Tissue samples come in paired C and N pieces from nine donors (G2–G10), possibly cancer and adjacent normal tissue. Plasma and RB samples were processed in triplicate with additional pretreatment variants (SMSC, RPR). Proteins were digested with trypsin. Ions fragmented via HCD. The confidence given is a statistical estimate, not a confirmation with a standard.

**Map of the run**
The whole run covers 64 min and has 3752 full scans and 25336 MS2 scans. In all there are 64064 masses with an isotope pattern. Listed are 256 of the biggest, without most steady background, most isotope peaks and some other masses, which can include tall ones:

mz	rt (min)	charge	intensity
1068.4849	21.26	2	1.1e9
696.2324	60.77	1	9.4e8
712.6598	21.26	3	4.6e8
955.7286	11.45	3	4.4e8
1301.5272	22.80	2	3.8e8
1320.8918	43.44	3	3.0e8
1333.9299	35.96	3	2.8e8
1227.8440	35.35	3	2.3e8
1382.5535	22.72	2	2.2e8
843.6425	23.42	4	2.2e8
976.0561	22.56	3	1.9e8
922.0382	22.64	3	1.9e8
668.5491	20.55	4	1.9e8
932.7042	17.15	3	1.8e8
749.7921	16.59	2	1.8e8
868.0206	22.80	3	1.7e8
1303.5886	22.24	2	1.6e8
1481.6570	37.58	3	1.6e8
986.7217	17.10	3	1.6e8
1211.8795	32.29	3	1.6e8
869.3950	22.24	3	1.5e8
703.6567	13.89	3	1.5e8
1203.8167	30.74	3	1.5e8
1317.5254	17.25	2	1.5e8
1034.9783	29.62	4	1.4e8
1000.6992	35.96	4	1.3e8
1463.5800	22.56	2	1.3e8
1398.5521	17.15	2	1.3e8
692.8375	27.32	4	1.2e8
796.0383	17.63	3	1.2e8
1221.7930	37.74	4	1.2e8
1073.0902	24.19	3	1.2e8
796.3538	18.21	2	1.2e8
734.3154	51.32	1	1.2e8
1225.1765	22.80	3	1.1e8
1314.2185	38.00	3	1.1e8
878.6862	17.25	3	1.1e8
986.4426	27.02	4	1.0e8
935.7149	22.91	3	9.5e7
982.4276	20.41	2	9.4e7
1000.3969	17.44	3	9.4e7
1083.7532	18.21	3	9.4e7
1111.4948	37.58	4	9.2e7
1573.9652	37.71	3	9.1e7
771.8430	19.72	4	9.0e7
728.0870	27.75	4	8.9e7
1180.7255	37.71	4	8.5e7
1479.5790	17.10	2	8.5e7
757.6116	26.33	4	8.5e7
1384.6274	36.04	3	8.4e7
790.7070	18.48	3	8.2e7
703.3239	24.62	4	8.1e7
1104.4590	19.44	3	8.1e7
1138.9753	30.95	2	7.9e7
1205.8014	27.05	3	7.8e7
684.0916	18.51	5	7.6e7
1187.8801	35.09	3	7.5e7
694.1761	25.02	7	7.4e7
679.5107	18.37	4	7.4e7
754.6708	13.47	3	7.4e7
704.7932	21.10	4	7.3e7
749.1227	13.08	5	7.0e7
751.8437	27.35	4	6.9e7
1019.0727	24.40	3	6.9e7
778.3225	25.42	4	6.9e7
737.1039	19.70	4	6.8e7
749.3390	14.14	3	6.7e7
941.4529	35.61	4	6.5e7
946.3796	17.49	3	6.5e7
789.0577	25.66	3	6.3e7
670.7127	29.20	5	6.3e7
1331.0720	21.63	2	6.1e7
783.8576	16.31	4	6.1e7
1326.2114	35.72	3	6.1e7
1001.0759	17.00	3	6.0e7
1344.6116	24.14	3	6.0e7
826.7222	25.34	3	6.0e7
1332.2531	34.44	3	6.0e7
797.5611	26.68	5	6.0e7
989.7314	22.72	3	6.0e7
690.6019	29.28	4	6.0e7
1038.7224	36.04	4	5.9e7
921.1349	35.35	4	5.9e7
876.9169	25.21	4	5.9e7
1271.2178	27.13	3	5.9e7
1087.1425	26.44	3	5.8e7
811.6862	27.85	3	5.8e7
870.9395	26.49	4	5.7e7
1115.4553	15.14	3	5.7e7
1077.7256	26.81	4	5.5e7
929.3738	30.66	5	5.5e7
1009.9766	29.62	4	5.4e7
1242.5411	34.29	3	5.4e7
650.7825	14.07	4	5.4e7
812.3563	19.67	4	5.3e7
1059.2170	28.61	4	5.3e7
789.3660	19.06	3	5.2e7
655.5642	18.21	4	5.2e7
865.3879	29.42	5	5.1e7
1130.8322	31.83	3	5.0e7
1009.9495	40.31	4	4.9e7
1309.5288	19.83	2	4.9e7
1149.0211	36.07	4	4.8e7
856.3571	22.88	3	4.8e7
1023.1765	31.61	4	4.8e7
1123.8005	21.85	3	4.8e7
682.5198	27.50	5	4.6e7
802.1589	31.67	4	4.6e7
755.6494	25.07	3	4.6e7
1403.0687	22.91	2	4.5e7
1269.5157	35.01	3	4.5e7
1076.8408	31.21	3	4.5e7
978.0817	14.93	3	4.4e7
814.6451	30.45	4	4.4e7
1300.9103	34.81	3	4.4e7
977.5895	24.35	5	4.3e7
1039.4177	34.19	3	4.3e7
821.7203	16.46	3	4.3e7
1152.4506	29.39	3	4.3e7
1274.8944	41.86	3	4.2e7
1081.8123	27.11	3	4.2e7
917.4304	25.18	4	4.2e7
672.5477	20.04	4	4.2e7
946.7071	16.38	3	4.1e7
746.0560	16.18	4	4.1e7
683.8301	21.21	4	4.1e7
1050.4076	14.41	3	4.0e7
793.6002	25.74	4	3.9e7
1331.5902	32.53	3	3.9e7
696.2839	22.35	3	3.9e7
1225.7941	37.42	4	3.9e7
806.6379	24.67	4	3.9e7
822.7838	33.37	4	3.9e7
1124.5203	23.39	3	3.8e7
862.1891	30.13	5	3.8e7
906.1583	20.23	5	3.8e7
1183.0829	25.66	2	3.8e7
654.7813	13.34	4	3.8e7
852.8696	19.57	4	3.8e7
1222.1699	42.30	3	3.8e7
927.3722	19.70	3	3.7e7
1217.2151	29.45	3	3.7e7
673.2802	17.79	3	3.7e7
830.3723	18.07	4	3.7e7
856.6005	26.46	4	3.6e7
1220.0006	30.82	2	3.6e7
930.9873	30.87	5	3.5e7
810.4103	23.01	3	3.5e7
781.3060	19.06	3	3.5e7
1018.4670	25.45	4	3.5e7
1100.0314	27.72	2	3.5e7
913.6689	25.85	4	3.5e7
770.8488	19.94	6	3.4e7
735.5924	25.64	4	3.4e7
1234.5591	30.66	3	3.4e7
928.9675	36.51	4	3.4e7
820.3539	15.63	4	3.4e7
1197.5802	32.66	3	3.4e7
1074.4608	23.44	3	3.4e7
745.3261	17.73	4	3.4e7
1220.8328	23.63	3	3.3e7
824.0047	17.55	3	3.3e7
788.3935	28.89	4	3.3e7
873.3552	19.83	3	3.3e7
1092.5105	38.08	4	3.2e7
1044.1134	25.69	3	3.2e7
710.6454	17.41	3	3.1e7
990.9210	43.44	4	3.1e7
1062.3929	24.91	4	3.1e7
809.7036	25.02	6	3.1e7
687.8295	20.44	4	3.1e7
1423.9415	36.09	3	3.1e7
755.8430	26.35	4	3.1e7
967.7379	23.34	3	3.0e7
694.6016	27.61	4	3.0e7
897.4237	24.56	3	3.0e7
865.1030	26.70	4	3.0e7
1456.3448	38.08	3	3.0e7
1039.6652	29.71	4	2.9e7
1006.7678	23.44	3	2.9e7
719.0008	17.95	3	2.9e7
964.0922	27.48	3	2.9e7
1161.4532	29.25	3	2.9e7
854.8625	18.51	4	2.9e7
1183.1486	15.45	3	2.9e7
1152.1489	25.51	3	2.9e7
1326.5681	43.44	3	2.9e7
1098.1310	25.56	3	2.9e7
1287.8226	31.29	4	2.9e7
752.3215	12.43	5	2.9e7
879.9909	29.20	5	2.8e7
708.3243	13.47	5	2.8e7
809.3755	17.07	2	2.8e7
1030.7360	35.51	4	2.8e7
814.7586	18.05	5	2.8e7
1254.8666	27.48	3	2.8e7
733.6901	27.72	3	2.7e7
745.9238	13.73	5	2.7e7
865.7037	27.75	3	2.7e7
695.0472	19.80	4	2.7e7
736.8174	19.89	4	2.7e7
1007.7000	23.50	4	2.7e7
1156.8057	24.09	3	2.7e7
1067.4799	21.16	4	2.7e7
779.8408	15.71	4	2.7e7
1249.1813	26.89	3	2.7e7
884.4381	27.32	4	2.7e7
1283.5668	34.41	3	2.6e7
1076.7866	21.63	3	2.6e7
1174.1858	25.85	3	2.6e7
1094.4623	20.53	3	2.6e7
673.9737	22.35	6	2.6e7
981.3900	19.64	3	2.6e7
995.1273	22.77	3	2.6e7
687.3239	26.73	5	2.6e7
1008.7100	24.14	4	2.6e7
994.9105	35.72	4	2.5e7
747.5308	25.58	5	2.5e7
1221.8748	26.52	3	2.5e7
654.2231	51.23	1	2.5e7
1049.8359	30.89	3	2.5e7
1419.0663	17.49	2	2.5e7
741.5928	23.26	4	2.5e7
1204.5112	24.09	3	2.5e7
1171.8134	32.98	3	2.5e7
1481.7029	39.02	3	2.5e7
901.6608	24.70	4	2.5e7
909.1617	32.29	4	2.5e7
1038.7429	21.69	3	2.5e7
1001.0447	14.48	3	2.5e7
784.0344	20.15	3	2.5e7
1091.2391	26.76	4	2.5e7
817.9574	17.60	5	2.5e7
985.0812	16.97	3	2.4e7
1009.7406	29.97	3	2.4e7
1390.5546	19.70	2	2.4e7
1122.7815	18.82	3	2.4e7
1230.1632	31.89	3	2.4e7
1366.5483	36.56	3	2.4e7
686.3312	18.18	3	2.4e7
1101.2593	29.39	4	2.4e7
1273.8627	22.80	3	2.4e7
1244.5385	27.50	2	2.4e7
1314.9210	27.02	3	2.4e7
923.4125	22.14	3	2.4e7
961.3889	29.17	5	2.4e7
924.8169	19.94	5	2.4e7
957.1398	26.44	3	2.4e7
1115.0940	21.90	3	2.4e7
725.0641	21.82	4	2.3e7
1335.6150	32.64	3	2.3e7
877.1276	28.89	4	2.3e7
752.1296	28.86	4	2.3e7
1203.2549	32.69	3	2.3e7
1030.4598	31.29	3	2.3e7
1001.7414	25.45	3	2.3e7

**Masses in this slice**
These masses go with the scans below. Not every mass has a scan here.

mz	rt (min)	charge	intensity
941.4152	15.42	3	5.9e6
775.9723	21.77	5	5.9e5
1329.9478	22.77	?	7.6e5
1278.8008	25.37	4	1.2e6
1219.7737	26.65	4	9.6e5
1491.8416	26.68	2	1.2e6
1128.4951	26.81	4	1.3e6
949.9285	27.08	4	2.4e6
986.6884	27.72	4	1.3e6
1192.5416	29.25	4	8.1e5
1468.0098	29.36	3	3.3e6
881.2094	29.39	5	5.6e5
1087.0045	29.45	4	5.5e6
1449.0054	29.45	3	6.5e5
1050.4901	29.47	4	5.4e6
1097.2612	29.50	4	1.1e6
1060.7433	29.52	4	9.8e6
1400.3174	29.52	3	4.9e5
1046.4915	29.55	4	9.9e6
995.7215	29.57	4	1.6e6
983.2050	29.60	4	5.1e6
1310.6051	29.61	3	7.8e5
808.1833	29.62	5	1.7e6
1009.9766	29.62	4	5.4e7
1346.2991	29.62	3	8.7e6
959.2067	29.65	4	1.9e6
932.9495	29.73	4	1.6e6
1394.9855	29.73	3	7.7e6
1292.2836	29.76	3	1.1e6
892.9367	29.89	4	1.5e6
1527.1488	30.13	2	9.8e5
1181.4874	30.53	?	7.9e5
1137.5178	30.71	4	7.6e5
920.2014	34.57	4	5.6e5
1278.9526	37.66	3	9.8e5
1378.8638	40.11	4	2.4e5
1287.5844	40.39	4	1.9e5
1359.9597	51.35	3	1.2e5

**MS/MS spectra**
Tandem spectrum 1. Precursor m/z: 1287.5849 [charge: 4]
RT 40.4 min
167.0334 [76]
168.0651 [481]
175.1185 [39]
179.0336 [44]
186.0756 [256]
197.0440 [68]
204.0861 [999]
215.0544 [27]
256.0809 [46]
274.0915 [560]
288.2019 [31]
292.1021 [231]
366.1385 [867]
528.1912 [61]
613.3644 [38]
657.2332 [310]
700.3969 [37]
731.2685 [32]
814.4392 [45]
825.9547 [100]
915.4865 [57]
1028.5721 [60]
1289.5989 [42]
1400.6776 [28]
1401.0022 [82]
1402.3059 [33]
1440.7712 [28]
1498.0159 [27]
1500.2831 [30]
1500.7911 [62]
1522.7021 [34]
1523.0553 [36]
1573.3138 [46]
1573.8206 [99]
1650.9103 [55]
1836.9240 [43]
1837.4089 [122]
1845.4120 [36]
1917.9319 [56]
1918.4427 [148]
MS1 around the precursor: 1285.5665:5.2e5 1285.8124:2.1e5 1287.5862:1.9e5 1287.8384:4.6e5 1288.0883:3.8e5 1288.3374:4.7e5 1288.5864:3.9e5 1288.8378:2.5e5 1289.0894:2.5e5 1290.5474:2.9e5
Assigned peaks: HexNAc-2H2O 168.0651, y1 175.1185, HexNAc-H2O 186.0756, HexNAc 204.0861, NeuAc-H2O 274.0915, y2 288.2019, NeuAc 292.1021, HexHexNAc 366.1385, Hex2HexNAc 528.1912, y5 613.3644, HexHexNAcNeuAc 657.2332, y6 700.3969, y7 814.4392, y15^2 825.9547, y8 915.4865, y9 1028.5721, Y1^2 1500.2831, Y1^2 13C 1500.7911, Y1+Fuc^2 1573.3138, Y1+Fuc^2 13C 1573.8206, y15 1650.9103
Peptide call: RSN[Glycan:HexNAc4Hex5Fuc1NeuAc2]YTPITNVPPEVTVLTNSPVELR
Estimated probability: 0.90

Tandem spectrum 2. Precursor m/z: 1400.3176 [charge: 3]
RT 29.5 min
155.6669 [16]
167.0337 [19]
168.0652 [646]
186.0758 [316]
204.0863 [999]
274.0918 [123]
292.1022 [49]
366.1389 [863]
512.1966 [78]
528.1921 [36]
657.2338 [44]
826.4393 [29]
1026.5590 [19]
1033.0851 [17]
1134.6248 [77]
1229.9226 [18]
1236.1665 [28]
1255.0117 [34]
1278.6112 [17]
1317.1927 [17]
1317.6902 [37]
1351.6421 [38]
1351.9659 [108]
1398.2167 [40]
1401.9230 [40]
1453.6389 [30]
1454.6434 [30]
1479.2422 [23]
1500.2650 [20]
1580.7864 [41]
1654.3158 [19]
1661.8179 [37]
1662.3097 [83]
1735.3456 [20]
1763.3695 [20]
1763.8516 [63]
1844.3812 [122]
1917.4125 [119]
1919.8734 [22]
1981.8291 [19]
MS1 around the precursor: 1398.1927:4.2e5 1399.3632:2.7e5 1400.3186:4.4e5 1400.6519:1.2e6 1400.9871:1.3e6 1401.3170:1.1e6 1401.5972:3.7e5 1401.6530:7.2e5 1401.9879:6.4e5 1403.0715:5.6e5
Assigned peaks: nothing assigned
Peptide call: no peptide assigned

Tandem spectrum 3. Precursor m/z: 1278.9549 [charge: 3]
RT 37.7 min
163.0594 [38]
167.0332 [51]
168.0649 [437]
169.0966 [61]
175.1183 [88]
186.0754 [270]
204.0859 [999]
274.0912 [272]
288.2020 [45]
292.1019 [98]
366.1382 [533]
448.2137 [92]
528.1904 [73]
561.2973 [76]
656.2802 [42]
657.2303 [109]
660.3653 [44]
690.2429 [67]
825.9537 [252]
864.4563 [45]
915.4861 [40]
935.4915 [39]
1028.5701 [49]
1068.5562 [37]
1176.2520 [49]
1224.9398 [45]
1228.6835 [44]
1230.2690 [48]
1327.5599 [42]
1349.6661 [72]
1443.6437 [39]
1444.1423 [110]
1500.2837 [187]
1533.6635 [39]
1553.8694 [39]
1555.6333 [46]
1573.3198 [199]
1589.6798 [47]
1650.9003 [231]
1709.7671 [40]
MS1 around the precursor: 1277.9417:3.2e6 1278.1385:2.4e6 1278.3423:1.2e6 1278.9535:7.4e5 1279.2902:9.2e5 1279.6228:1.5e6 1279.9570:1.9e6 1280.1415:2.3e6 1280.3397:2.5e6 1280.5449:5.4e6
Assigned peaks: HexNAc-2H2O 168.0649, y1 175.1183, HexNAc-H2O 186.0754, HexNAc 204.0859, y2 288.2020, HexHexNAc 366.1382, Hex2HexNAc 528.1904, y15^2 825.9537, y8 915.4861, y9 1028.5701, Y4^3 1176.2520, y11 1228.6835, Y5^3 1230.2690, Y1^2 1500.2837, Y1+Fuc^2 1573.3198, y15 1650.9003
Peptide call: RSNYTPITNVPPEVTVLTNSPVELR with an N-glycan of about 1038 Da, composition not settled
Estimated probability: 0.90

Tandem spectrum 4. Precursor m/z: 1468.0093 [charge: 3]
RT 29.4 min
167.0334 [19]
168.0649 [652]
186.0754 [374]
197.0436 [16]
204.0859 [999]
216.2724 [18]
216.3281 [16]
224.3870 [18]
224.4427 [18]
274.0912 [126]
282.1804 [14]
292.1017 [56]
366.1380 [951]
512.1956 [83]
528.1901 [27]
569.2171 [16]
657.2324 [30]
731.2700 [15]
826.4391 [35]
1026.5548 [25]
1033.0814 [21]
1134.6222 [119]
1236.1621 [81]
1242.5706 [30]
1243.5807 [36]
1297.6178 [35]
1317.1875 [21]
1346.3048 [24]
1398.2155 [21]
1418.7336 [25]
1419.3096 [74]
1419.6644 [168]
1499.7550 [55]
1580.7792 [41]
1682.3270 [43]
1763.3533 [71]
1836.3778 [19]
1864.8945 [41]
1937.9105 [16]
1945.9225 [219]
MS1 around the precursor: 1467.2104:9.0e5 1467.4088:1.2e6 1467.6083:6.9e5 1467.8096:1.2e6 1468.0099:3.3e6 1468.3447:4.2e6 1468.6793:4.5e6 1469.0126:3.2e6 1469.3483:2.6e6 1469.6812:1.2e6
Assigned peaks: nothing assigned
Peptide call: no confident match

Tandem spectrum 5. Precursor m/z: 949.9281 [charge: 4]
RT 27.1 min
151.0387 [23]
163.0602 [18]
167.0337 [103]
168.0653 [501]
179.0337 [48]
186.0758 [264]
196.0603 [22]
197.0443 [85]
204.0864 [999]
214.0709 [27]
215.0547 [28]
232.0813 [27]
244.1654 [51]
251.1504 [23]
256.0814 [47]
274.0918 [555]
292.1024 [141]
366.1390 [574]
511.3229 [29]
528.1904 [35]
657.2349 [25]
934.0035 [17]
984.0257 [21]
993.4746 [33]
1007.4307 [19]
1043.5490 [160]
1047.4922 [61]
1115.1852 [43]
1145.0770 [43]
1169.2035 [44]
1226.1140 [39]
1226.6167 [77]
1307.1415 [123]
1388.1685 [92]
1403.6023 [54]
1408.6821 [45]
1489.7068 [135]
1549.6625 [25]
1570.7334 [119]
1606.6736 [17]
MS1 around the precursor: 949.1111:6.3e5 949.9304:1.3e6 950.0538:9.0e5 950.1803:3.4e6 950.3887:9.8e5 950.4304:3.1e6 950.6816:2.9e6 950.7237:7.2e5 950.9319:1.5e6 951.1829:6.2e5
Assigned peaks: nothing assigned
Peptide call: no peptide assigned

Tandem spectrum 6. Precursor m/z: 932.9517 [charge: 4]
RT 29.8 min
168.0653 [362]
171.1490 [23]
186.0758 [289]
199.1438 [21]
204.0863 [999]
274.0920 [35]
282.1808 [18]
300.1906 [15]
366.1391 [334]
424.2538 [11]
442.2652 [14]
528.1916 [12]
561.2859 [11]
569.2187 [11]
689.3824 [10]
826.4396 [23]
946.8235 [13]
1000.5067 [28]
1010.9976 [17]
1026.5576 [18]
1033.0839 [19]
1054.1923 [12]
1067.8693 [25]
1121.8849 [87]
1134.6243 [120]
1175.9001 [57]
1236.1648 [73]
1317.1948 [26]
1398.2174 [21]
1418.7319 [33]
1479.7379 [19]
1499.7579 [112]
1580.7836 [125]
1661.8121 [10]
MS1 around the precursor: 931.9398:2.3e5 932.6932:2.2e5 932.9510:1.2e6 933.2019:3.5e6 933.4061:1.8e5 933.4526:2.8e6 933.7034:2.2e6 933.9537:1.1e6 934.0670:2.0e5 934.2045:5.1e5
Assigned peaks: HexNAc-2H2O 168.0653, a2 171.1490, HexNAc-H2O 186.0758, b2 199.1438, HexNAc 204.0863, b3-18 282.1808, b3 300.1906, HexHexNAc 366.1391, Hex2HexNAc 528.1916, y5 561.2859, y6 689.3824, y7 826.4396, y9 1026.5576, Y0^2 1033.0839, Y1^2 1134.6243, Y2^2 1236.1648, Y3^2 1317.1948, Y4^2 1398.2174
Peptide call: VVTVAALGTN[Glycan:HexNAc5Hex4]ISIHKDEIGK
Estimated probability: 0.90

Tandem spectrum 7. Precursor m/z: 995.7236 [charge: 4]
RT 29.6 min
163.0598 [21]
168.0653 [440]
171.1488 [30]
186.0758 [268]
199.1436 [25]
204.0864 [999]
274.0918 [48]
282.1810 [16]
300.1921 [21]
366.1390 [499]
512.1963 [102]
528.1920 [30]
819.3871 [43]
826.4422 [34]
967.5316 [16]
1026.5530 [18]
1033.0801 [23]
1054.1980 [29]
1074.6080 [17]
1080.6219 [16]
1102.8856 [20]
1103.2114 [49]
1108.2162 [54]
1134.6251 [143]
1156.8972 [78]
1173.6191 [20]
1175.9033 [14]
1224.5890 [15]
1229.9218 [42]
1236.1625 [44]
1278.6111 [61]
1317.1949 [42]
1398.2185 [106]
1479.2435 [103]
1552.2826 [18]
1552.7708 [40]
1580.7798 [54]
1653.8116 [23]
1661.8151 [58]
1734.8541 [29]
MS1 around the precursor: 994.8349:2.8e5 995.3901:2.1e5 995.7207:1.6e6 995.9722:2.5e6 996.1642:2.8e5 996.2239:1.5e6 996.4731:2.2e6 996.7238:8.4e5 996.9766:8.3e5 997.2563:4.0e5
Assigned peaks: HexNAc-2H2O 168.0653, a2 171.1488, HexNAc-H2O 186.0758, b2 199.1436, HexNAc 204.0864, b3-18 282.1810, b3 300.1921, HexHexNAc 366.1390, HexHexNAcFuc 512.1963, Hex2HexNAc 528.1920, y7 826.4422, y9 1026.5530, Y0^2 1033.0801, Y1^2 1134.6251, Y2^2 1236.1625, Y3^2 1317.1949, Y4^2 1398.2185, Y5^2 1479.2435
Peptide call: VVTVAALGTNISIHKDEIGK with an N-glycan of about 1915 Da, composition not settled
Estimated probability: 0.90

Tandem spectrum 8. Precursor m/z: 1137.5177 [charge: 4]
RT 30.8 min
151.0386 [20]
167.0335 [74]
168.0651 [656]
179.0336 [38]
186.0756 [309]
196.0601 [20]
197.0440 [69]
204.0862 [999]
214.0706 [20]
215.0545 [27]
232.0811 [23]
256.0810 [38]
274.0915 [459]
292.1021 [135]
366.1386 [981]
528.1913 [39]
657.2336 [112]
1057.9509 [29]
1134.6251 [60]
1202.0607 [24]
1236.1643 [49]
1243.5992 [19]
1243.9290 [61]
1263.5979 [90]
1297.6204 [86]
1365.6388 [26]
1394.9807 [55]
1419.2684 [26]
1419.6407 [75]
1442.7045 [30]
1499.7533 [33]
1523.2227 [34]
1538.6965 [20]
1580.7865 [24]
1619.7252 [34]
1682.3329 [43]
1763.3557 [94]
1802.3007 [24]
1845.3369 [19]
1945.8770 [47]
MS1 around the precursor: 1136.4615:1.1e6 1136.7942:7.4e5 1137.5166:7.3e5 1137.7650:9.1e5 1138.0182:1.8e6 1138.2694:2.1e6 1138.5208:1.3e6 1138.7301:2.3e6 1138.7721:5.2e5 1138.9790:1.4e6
Assigned peaks: nothing assigned
Peptide call: no reliable match

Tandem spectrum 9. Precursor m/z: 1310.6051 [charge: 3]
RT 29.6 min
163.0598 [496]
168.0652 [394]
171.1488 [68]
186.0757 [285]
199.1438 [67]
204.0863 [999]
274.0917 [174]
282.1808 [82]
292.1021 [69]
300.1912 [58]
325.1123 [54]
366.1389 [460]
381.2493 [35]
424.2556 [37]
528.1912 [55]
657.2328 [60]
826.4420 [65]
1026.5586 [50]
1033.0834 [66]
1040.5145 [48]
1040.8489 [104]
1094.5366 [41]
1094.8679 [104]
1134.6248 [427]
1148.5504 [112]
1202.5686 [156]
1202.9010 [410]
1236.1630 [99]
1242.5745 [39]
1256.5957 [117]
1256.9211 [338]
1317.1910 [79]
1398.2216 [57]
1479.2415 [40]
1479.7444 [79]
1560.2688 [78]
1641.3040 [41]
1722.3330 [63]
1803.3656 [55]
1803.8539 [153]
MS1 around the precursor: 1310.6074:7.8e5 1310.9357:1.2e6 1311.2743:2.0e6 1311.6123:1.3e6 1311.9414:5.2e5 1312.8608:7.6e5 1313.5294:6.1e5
Assigned peaks: HexNAc-2H2O 168.0652, a2 171.1488, HexNAc-H2O 186.0757, b2 199.1438, HexNAc 204.0863, b3-18 282.1808, b3 300.1912, HexHexNAc 366.1389, b4-18 381.2493, Hex2HexNAc 528.1912, y7 826.4420, y9 1026.5586, Y0^2 1033.0834, Y1^2 1134.6248, Y2^2 1236.1630, Y3^2 1317.1910, Y4^2 1398.2216, Y5^2 1479.2415, Y5^2 13C 1479.7444
Peptide call: VVTVAALGTNISIHKDEIGK plus an N-glycan near 1865 Da; its composition is open
Estimated probability: 0.90

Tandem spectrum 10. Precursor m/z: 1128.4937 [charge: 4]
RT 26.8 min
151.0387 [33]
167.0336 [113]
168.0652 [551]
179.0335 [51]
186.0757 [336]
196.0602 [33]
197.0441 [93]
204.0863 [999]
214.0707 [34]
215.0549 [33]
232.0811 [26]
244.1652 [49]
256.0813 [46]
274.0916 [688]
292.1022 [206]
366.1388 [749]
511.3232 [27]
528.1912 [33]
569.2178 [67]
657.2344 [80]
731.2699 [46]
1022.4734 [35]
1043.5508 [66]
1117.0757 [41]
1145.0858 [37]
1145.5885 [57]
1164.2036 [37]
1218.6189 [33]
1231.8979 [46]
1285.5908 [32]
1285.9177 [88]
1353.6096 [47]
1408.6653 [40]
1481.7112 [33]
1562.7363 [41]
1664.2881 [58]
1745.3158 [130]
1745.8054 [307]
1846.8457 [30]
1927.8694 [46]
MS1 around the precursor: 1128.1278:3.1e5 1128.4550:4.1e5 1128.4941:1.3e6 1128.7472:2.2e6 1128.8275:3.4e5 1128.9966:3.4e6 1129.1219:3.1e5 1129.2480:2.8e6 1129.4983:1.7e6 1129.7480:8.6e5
Assigned peaks: nothing assigned
Peptide call: unassigned

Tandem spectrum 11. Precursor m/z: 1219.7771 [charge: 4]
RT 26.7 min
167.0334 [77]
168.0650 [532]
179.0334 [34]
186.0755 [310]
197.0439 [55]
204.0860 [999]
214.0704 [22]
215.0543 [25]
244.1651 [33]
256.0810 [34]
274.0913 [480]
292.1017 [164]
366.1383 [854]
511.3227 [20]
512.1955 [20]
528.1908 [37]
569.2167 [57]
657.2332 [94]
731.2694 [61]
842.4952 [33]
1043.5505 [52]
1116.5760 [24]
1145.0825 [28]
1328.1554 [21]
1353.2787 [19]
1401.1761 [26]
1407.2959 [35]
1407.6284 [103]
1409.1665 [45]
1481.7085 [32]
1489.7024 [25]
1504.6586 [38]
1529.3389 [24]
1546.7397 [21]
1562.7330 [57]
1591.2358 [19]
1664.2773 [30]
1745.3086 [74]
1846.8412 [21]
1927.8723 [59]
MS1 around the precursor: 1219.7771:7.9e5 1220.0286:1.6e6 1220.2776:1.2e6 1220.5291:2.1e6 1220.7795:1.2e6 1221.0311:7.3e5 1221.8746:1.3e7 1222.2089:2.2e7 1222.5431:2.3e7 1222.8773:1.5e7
Assigned peaks: nothing assigned
Peptide call: no confident match

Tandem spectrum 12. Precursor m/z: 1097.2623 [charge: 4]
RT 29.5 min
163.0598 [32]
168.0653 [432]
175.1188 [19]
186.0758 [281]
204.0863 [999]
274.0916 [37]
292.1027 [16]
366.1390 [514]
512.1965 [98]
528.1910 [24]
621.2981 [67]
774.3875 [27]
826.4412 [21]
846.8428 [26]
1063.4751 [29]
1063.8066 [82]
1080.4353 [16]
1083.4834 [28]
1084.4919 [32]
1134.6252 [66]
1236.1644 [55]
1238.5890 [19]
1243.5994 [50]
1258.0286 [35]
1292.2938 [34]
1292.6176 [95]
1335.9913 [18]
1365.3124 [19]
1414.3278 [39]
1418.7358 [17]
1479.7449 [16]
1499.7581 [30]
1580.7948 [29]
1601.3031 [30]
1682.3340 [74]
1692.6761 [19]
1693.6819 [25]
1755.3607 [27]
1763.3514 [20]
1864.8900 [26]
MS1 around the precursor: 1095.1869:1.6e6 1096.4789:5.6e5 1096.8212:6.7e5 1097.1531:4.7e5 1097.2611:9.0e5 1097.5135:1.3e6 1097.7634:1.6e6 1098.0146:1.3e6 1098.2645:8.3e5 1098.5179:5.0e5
Assigned peaks: nothing assigned
Peptide call: no reliable match

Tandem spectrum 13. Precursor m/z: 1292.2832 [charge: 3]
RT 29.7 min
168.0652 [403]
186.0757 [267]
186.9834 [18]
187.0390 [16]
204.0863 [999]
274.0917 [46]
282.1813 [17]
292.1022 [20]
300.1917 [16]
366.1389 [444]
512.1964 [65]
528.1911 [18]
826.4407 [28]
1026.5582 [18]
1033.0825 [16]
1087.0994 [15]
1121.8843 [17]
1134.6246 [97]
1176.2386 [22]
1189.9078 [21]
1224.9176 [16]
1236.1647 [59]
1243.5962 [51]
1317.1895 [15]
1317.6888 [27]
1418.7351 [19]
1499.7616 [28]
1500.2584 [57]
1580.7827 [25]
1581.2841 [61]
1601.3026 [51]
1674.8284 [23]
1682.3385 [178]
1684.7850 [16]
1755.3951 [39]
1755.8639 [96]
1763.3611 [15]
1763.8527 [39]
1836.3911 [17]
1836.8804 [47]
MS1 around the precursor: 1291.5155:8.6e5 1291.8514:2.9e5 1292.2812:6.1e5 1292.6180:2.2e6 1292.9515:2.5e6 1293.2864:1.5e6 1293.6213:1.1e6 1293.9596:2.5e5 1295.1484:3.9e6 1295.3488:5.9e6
Assigned peaks: nothing assigned
Peptide call: not identified

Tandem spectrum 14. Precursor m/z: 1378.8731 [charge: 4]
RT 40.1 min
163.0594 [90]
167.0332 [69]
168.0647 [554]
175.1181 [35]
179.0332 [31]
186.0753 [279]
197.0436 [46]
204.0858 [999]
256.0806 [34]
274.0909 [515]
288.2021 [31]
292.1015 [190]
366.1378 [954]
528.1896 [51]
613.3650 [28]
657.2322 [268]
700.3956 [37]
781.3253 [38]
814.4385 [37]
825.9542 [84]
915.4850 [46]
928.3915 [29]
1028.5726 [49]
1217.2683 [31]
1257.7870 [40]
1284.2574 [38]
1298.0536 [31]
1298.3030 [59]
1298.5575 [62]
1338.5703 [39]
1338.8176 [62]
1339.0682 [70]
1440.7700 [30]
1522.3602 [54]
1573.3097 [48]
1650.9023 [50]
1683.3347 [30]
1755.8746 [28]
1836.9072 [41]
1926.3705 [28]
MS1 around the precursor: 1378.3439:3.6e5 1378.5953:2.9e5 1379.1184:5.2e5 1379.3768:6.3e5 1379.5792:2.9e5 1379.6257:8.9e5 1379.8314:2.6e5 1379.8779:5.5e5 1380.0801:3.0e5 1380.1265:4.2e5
Assigned peaks: nothing assigned
Peptide call: none found

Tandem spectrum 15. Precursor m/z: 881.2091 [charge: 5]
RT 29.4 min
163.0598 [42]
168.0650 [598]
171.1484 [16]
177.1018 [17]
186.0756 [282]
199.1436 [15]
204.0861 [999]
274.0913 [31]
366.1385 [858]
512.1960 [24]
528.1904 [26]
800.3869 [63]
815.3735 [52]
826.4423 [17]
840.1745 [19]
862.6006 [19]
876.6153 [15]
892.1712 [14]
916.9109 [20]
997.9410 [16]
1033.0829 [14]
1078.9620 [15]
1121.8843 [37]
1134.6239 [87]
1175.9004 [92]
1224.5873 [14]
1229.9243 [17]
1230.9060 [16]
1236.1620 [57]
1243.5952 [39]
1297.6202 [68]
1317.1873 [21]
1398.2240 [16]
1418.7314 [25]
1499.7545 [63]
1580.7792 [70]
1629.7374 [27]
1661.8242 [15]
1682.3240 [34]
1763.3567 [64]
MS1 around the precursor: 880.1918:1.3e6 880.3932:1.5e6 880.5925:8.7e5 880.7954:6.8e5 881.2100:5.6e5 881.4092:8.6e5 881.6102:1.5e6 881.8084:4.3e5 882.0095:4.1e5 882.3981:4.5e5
Assigned peaks: nothing assigned
Peptide call: no peptide assigned

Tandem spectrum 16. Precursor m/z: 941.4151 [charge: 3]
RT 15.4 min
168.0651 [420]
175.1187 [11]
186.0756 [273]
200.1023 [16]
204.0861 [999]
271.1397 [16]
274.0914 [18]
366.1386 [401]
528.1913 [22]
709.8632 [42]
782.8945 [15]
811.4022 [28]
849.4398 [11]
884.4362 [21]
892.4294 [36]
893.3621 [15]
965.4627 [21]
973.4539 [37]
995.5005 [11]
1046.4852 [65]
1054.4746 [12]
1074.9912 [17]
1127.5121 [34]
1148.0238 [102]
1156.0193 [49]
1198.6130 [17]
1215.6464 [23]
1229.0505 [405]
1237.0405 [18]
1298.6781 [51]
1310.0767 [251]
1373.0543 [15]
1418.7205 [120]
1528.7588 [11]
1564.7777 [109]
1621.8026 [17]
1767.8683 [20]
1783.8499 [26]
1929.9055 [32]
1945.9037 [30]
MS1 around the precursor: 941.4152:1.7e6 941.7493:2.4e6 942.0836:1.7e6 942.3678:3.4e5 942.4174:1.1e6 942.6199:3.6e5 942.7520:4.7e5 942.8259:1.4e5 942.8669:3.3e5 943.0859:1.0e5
Assigned peaks: HexNAc-2H2O 168.0651, y1 175.1187, HexNAc-H2O 186.0756, b2 200.1023, HexNAc 204.0861, b3 271.1397, HexHexNAc 366.1386, Hex2HexNAc 528.1913, Y1^2 709.8632, Y1+Fuc^2 782.8945, Y2^2 811.4022, Y2+Fuc^2 884.4362, Y3^2 892.4294, Y4^2 973.4539, Y5^2 1054.4746, Y0 1215.6464, Y1 1418.7205, Y1+Fuc 1564.7777, Y2 1621.8026, Y2+Fuc 1767.8683, Y3 1783.8499, Y4 1945.9037
Peptide call: AQAALDKAN[Glycan:HexNAc4Hex4Fuc1]ASR
Estimated probability: 0.90

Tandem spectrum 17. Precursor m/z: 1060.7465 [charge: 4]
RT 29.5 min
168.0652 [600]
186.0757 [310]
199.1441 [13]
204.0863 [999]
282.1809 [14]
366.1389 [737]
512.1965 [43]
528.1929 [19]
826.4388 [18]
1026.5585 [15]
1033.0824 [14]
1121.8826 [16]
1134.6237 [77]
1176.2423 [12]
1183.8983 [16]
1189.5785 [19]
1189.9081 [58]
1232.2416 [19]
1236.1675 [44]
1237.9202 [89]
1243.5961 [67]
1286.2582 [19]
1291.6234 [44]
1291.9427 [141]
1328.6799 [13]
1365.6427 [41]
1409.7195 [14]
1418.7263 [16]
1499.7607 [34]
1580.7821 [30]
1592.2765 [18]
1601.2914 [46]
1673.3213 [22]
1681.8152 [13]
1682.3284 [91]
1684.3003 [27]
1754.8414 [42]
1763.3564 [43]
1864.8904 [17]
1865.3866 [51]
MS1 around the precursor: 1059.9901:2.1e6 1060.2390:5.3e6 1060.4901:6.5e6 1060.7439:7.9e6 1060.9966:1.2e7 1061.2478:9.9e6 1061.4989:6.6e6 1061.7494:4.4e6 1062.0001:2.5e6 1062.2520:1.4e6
Assigned peaks: nothing assigned
Peptide call: unassigned

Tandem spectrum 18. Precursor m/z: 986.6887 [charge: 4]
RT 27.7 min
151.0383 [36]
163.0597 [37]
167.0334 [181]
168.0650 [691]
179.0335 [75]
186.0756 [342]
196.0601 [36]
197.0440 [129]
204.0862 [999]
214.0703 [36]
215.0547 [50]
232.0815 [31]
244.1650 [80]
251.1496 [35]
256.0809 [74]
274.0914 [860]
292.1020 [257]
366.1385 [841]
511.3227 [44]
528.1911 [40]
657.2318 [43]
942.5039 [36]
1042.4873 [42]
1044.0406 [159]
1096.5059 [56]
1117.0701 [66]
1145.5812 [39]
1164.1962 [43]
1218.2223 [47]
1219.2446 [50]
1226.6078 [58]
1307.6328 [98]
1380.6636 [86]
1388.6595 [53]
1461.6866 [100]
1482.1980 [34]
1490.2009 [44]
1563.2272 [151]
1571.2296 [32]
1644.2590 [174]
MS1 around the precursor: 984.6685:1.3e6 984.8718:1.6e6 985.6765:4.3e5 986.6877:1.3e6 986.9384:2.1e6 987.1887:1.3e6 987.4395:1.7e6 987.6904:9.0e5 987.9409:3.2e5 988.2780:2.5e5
Assigned peaks: nothing assigned
Peptide call: unidentified

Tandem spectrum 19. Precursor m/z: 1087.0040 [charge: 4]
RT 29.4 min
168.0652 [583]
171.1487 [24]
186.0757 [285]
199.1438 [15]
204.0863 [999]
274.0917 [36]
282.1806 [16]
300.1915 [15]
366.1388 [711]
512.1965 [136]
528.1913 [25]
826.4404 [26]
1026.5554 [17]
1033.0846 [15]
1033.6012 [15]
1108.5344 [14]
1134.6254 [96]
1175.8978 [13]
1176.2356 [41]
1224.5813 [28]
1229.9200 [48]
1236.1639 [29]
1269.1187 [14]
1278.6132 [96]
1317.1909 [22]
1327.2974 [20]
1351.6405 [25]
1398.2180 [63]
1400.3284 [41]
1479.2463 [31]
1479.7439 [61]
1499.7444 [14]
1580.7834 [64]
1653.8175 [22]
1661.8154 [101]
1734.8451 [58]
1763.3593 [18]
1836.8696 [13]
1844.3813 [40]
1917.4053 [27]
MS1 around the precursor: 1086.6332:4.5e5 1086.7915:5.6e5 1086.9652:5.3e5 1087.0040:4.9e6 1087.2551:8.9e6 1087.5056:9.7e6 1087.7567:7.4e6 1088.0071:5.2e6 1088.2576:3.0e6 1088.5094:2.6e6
Assigned peaks: HexNAc-2H2O 168.0652, a2 171.1487, HexNAc-H2O 186.0757, b2 199.1438, HexNAc 204.0863, b3-18 282.1806, b3 300.1915, HexHexNAc 366.1388, HexHexNAcFuc 512.1965, Hex2HexNAc 528.1913, y7 826.4404, y9 1026.5554, Y0^2 1033.0846, Y1^2 1134.6254, Y2^2 1236.1639, Y3^2 1317.1909, Y4^2 1398.2180, Y5^2 1479.2463, Y5^2 13C 1479.7439
Peptide call: VVTVAALGTNISIHKDEIGK, glycosylated (about 2280 Da of glycan, composition uncertain)
Estimated probability: 0.90

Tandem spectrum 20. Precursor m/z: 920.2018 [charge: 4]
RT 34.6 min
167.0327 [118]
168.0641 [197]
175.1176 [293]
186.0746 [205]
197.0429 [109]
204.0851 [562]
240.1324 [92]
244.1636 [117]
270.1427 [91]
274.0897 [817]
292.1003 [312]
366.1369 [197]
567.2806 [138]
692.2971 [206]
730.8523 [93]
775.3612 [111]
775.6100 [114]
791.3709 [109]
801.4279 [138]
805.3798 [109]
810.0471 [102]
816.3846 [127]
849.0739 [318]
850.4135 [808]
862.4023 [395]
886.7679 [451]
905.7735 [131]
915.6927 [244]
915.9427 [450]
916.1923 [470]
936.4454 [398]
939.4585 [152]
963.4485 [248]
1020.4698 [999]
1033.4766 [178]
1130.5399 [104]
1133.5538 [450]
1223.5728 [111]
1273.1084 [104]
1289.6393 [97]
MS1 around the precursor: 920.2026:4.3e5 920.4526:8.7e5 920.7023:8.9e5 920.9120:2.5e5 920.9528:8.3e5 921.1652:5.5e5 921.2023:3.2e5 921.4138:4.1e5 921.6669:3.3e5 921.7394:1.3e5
Assigned peaks: y1 175.1176, int(PAA) 240.1324, b3-18 270.1427, y10^2 567.2806, y5 692.2971, b13^2 730.8523, b16-98^2 801.4279, y6 805.3798, b25^3 849.0739, b16^2 850.4135, y7 862.4023, b26^3 886.7679, b27^3 905.7735, precursor-18^4 915.6927, precursor-17^4 915.9427, precursor-17^4 13C 916.1923, b28^3 939.4585, y8 963.4485, y9 1020.4698, y10 1133.5538, b24^2 1223.5728, b25^2 1273.1084, y12 1289.6393
Peptide call: STVC[Carbamidomethyl]KPRS[Phospho]PKPAAPAAPPFSSSSGVLGTGLC[Carbamidomethyl]ELDR
Estimated probability: 0.55
Alternatives: S[Phospho]TVC[Carbamidomethyl]KPRSPKPAAPAAPPFSSSSGVLGTGLC[Carbamidomethyl]ELDR (0.20); ST[Phospho]VC[Carbamidomethyl]KPRSPKPAAPAAPPFSSSSGVLGTGLC[Carbamidomethyl]ELDR (0.10)
The doubt is over which residue is modified.

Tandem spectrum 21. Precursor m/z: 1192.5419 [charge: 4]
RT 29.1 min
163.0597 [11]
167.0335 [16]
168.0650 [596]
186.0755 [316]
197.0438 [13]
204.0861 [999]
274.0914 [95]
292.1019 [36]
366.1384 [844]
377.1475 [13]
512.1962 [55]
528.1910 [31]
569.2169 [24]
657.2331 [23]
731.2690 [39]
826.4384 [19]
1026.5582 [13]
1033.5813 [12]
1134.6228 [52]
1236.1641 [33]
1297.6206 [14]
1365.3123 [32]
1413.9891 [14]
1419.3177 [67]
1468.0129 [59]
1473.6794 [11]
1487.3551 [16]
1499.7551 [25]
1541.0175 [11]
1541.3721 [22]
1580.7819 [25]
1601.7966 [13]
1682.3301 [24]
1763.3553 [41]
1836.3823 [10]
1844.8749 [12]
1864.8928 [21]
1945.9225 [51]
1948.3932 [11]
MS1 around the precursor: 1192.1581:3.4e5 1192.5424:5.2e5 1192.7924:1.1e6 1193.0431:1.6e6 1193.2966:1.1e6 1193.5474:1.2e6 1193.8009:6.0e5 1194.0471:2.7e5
Assigned peaks: nothing assigned
Peptide call: no peptide assigned

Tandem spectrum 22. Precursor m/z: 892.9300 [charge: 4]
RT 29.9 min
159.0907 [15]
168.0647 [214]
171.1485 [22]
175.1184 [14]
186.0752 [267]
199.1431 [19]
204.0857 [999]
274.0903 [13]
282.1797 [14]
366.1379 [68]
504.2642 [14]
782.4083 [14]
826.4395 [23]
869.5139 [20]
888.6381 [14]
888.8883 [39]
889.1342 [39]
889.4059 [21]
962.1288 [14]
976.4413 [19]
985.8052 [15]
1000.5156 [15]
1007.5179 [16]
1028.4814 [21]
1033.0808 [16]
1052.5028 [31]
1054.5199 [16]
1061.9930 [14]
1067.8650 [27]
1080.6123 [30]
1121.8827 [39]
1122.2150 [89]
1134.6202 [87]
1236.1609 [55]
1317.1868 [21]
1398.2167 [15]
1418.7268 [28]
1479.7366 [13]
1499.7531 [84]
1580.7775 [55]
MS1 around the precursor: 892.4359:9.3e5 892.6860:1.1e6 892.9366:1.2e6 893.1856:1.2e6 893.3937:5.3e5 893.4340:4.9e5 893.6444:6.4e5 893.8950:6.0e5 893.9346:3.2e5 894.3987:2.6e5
Assigned peaks: nothing assigned
Peptide call: not identified

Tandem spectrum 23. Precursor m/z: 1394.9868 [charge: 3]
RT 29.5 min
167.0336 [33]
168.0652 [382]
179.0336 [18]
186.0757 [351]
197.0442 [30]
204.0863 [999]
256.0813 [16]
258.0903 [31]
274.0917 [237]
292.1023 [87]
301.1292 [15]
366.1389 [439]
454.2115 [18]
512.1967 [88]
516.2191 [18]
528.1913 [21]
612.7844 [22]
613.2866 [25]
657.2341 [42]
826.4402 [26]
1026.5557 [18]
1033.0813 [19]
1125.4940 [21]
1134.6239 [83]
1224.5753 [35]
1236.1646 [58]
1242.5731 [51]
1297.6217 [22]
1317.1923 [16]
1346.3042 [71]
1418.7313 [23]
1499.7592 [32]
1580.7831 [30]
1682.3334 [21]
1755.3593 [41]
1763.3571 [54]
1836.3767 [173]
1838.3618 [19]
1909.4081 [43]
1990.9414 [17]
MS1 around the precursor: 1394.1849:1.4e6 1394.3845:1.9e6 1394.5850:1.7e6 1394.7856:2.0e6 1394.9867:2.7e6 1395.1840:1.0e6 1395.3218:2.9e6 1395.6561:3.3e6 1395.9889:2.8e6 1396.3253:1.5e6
Assigned peaks: nothing assigned
Peptide call: no reliable match

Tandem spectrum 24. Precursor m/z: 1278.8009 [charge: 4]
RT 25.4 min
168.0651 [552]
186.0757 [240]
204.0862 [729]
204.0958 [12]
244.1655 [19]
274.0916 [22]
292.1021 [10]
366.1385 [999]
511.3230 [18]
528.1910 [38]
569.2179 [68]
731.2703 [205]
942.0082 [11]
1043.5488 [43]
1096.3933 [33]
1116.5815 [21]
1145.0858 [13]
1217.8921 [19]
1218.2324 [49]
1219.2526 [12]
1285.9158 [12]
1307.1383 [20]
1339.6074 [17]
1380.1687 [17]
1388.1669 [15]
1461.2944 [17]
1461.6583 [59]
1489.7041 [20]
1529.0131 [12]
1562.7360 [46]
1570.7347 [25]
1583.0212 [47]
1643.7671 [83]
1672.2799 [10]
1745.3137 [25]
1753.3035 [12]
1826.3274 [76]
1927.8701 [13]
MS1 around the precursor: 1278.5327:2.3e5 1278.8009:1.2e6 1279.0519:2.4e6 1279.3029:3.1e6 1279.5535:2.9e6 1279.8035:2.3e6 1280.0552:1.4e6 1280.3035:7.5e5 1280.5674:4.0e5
Assigned peaks: nothing assigned
Peptide call: no reliable match

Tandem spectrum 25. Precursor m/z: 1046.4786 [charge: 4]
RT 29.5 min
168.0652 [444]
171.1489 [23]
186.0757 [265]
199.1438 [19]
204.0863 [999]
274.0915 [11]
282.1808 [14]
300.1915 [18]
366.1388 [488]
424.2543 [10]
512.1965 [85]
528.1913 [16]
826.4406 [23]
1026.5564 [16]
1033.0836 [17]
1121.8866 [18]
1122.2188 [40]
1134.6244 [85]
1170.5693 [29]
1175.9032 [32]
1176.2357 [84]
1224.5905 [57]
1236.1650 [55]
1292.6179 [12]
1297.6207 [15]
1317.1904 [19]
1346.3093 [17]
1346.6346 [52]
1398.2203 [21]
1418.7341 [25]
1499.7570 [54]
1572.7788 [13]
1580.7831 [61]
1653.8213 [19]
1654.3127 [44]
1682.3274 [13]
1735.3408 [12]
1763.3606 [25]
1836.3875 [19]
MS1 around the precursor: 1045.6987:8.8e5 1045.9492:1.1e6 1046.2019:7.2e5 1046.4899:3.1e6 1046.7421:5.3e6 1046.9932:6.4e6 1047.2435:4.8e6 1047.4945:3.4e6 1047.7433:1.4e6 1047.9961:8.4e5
Assigned peaks: HexNAc-2H2O 168.0652, a2 171.1489, HexNAc-H2O 186.0757, b2 199.1438, HexNAc 204.0863, NeuAc-H2O 274.0915, b3-18 282.1808, b3 300.1915, HexHexNAc 366.1388, Hex2HexNAc 528.1913, y7 826.4406, y9 1026.5564, Y0^2 1033.0836, Y1^2 1134.6244, Y2^2 1236.1650, Y3^2 1317.1904, Y4^2 1398.2203
Peptide call: VVTVAALGTNISIHKDEIGK carrying about 2117 Da of N-glycan of unsettled composition, taking the precursor as the M+1 isotope peak
Estimated probability: 0.90

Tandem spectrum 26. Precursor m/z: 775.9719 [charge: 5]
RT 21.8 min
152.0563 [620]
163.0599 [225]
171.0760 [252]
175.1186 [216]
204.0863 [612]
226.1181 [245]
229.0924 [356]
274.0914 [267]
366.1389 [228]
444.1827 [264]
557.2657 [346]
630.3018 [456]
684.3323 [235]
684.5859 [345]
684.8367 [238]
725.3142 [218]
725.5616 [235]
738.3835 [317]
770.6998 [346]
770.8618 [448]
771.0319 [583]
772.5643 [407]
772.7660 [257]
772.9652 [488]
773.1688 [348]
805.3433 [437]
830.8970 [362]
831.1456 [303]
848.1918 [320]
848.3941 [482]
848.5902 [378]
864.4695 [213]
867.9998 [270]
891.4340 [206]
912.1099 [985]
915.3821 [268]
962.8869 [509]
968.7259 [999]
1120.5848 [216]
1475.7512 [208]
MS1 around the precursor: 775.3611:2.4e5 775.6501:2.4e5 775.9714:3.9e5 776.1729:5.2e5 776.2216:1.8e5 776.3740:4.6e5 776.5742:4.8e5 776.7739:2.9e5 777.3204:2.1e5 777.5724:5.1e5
Assigned peaks: y1 175.1186, int(AGP) 226.1181, b2 229.0924, b4 444.1827, b5 557.2657, precursor-17^5 772.5643, precursor-17^5 13C 772.7660, precursor-17^5 13C2 772.9652, precursor-17^5 13C3 773.1688, y8 864.4695, y27^3 912.1099, y11 1120.5848
Peptide call: NNSQIASGQNQPQAAAGSHQLSM[Oxidation]GQPHNAAGPSPHTLR
Estimated probability: 0.60

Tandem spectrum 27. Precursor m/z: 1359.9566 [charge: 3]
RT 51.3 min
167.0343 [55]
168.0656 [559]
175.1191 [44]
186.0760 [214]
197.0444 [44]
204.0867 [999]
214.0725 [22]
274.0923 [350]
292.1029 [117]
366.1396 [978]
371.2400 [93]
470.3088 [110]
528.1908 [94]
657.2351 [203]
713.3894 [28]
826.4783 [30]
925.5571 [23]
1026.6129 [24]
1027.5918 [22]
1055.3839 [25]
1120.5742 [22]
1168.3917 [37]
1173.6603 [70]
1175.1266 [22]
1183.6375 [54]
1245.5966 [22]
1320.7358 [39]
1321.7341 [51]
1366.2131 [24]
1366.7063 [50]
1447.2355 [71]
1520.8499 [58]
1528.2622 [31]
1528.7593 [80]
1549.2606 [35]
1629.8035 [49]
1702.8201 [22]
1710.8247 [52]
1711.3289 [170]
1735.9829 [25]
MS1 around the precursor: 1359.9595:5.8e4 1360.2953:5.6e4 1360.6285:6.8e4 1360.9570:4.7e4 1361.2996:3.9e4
Assigned peaks: HexNAc-2H2O 168.0656, y1 175.1191, HexNAc-H2O 186.0760, HexNAc 204.0867, NeuAc-H2O 274.0923, NeuAc 292.1029, HexHexNAc 366.1396, y3 371.2400, y4 470.3088, Hex2HexNAc 528.1908, HexHexNAcNeuAc 657.2351, y6 713.3894, y7 826.4783, y8 925.5571, b10-17 1120.5742, y10 1173.6603, Y1^2 1183.6375, y11 1320.7358, y11 13C 1321.7341, Y3^2 1366.2131, Y3^2 13C 1366.7063, Y4^2 1447.2355, y13 1520.8499, Y5^2 1528.2622, Y5^2 13C 1528.7593
Peptide call: VSN[Glycan:HexNAc4Hex5NeuAc1]QTLSLFFTVLQDVPVR picked at isotope +1
Estimated probability: 0.90

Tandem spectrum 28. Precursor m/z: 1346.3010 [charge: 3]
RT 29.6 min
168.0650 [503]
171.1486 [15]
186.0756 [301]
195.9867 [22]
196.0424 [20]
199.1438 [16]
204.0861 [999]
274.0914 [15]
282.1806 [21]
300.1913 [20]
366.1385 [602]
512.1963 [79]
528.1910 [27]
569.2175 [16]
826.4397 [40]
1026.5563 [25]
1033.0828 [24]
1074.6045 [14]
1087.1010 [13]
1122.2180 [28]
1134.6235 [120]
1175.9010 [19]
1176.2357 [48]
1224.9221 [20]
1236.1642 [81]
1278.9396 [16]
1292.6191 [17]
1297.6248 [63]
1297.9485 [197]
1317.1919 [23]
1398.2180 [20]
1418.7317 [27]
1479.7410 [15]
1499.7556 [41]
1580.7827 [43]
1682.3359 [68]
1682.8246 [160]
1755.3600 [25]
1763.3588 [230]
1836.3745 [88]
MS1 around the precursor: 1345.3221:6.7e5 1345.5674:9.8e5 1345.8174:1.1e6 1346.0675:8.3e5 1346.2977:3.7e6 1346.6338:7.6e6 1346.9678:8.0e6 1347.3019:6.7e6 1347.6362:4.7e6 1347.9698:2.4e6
Assigned peaks: HexNAc-2H2O 168.0650, a2 171.1486, HexNAc-H2O 186.0756, b2 199.1438, HexNAc 204.0861, b3-18 282.1806, b3 300.1913, HexHexNAc 366.1385, HexHexNAcFuc 512.1963, Hex2HexNAc 528.1910, y7 826.4397, y9 1026.5563, Y0^2 1033.0828, Y1^2 1134.6235, Y2^2 1236.1642, Y3^2 1317.1919, Y4^2 1398.2180
Peptide call: VVTVAALGTN[Glycan:HexNAc5Hex5Fuc1]ISIHKDEIGK
Estimated probability: 0.90

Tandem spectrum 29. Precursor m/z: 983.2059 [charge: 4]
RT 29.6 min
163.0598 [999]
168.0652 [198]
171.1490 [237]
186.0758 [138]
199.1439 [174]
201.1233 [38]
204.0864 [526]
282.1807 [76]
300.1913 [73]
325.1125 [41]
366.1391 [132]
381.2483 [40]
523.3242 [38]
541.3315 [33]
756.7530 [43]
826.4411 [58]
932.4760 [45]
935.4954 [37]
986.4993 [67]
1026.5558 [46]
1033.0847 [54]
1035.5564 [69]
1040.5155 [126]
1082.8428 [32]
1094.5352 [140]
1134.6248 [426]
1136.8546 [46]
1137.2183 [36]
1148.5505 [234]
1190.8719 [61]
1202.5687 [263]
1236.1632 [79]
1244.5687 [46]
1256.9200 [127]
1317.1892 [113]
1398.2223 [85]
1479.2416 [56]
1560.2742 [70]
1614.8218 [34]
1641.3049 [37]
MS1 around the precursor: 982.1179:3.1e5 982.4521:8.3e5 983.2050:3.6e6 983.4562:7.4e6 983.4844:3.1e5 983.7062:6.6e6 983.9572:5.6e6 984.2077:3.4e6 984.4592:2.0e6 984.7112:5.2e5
Assigned peaks: HexNAc-2H2O 168.0652, a2 171.1490, HexNAc-H2O 186.0758, b2 199.1439, int(VT) 201.1233, HexNAc 204.0864, b3-18 282.1807, b3 300.1913, HexHexNAc 366.1391, b4-18 381.2483, b6-18 523.3242, b6 541.3315, Y1^3 756.7530, y7 826.4411, Y4^3 932.4760, Y5^3 986.4993, y9 1026.5558, Y0^2 1033.0847, Y1^2 1134.6248, Y2^2 1236.1632, Y3^2 1317.1892, Y4^2 1398.2223, Y5^2 1479.2416
Peptide call: VVTVAALGTN[Glycan:HexNAc2Hex9]ISIHKDEIGK
Estimated probability: 0.90

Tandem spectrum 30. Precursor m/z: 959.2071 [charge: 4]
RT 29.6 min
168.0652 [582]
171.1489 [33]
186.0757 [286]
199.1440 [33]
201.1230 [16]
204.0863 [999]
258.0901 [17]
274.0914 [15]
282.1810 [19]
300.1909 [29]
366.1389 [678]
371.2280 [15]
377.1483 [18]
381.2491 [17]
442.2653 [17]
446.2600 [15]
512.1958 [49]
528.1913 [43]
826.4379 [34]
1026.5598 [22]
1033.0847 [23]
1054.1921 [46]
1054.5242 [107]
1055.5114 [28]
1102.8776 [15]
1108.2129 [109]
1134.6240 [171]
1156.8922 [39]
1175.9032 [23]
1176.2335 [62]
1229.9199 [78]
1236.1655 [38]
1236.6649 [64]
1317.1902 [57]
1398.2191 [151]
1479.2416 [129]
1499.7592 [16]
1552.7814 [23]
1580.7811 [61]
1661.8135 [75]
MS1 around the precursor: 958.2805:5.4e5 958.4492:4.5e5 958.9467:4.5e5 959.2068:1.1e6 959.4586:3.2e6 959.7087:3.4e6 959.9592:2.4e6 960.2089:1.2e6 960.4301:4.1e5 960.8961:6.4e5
Assigned peaks: HexNAc-2H2O 168.0652, a2 171.1489, HexNAc-H2O 186.0757, b2 199.1440, int(VT) 201.1230, HexNAc 204.0863, b3-18 282.1810, b3 300.1909, HexHexNAc 366.1389, int(VTVA) 371.2280, b4-18 381.2491, y4 446.2600, HexHexNAcFuc 512.1958, Hex2HexNAc 528.1913, y7 826.4379, y9 1026.5598, Y0^2 1033.0847, Y1^2 1134.6240, Y2^2 1236.1655, y11-17 1236.6649, Y3^2 1317.1902, Y4^2 1398.2191, Y5^2 1479.2416
Peptide call: VVTVAALGTN[Glycan:HexNAc4Hex5Fuc1]ISIHKDEIGK
Estimated probability: 0.90

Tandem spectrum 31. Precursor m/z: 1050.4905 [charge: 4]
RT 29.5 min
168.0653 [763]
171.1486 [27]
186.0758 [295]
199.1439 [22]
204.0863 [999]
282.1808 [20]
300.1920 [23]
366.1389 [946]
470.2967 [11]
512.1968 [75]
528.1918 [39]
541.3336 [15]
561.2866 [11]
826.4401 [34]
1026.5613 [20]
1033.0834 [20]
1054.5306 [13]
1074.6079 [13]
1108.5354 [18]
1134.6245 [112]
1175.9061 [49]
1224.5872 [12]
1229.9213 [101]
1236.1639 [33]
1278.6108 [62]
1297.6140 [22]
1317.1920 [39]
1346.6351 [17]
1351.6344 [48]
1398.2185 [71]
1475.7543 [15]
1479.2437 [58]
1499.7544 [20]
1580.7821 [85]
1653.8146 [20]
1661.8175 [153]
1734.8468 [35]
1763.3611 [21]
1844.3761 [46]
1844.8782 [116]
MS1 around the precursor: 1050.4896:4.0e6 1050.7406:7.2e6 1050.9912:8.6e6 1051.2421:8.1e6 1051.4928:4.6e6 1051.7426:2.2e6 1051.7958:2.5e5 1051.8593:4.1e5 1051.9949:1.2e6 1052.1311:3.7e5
Assigned peaks: HexNAc-2H2O 168.0653, a2 171.1486, HexNAc-H2O 186.0758, b2 199.1439, HexNAc 204.0863, b3-18 282.1808, b3 300.1920, HexHexNAc 366.1389, b5 470.2967, HexHexNAcFuc 512.1968, Hex2HexNAc 528.1918, b6 541.3336, y5 561.2866, y7 826.4401, y9 1026.5613, Y0^2 1033.0834, Y1^2 1134.6245, Y2^2 1236.1639, Y3^2 1317.1920, Y4^2 1398.2185, Y5^2 1479.2437
Peptide call: VVTVAALGTN[Glycan:HexNAc5Hex6Fuc1]ISIHKDEIGK
Estimated probability: 0.90

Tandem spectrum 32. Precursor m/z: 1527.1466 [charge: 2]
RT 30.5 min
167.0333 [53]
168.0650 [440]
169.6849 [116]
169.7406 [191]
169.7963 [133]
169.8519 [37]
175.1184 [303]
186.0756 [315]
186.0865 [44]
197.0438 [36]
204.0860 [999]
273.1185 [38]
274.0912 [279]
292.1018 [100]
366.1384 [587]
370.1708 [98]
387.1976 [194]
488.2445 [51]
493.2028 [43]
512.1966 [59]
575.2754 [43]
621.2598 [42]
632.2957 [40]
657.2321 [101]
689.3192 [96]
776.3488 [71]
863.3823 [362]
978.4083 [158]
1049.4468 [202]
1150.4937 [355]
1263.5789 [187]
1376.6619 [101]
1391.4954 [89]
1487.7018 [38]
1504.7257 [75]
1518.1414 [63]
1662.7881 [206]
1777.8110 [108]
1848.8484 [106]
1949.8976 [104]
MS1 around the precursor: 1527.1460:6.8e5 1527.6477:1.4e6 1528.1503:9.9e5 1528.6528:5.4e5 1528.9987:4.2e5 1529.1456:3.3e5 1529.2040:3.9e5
Assigned peaks: y1 175.1184, int(GQ) 186.0865, y2-17 273.1185, y3-17 370.1708, y3 387.1976, y4 488.2445, b5 493.2028, y5 575.2754, b6 621.2598, y6 632.2957, y7 689.3192, y8 776.3488, y9 863.3823, y10 978.4083, y11 1049.4468, y12 1150.4937, y13 1263.5789, y14 1376.6619, b12 1391.4954, y15-17 1487.7018, y15 1504.7257, precursor-18^2 1518.1414, y17 1662.7881, y18 1777.8110, y19 1848.8484, y20 1949.8976
Peptide call: YGSGQQC[Carbamidomethyl]C[Carbamidomethyl]YTADGTQLLTADSSGGSTPDR
Estimated probability: 0.99

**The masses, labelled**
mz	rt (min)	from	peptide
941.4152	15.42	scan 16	AQAALDKAN[Glycan:HexNAc4Hex4Fuc1]ASR
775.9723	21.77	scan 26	NNSQIASGQNQPQAAAGSHQLSM[Oxidation]GQPHNAAGPSPHTLR (uncertain)
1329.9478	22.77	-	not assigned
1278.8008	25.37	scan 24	not assigned
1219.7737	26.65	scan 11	not assigned
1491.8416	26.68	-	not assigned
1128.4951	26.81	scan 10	not assigned
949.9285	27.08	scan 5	not assigned
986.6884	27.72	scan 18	not assigned
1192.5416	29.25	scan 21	not assigned
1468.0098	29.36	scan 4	not assigned
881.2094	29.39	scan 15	not assigned
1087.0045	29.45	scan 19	VVTVAALGTNISIHKDEIGK carrying about 2280 Da of N-glycan of unsettled composition
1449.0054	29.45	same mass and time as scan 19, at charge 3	VVTVAALGTNISIHKDEIGK with an N-glycan of about 2280 Da, composition not settled
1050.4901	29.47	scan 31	VVTVAALGTN[Glycan:HexNAc5Hex6Fuc1]ISIHKDEIGK
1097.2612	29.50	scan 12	not assigned
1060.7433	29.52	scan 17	not assigned
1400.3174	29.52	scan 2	not assigned
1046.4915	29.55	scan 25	VVTVAALGTNISIHKDEIGK plus an N-glycan near 2117 Da; its composition is open, taking the precursor as the M+1 isotope peak
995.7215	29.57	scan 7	VVTVAALGTNISIHKDEIGK carrying about 1915 Da of N-glycan of unsettled composition
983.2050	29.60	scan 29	VVTVAALGTN[Glycan:HexNAc2Hex9]ISIHKDEIGK
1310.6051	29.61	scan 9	VVTVAALGTNISIHKDEIGK plus an N-glycan near 1865 Da; its composition is open
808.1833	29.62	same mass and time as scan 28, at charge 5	VVTVAALGTN[Glycan:HexNAc5Hex5Fuc1]ISIHKDEIGK
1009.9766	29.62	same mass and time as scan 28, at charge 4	VVTVAALGTN[Glycan:HexNAc5Hex5Fuc1]ISIHKDEIGK
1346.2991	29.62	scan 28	VVTVAALGTN[Glycan:HexNAc5Hex5Fuc1]ISIHKDEIGK
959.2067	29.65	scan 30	VVTVAALGTN[Glycan:HexNAc4Hex5Fuc1]ISIHKDEIGK
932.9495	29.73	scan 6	VVTVAALGTN[Glycan:HexNAc5Hex4]ISIHKDEIGK
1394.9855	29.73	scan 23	not assigned
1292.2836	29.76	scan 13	not assigned
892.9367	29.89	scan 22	not assigned
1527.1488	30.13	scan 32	YGSGQQC[Carbamidomethyl]C[Carbamidomethyl]YTADGTQLLTADSSGGSTPDR
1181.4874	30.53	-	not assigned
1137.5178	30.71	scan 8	not assigned
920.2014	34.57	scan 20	STVC[Carbamidomethyl]KPRS[Phospho]PKPAAPAAPPFSSSSGVLGTGLC[Carbamidomethyl]ELDR (site uncertain)
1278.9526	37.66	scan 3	RSNYTPITNVPPEVTVLTNSPVELR plus an N-glycan near 1038 Da; its composition is open
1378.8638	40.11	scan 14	not assigned
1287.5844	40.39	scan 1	RSN[Glycan:HexNAc4Hex5Fuc1NeuAc2]YTPITNVPPEVTVLTNSPVELR
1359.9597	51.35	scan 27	VSN[Glycan:HexNAc4Hex5NeuAc1]QTLSLFFTVLQDVPVR picked at isotope +1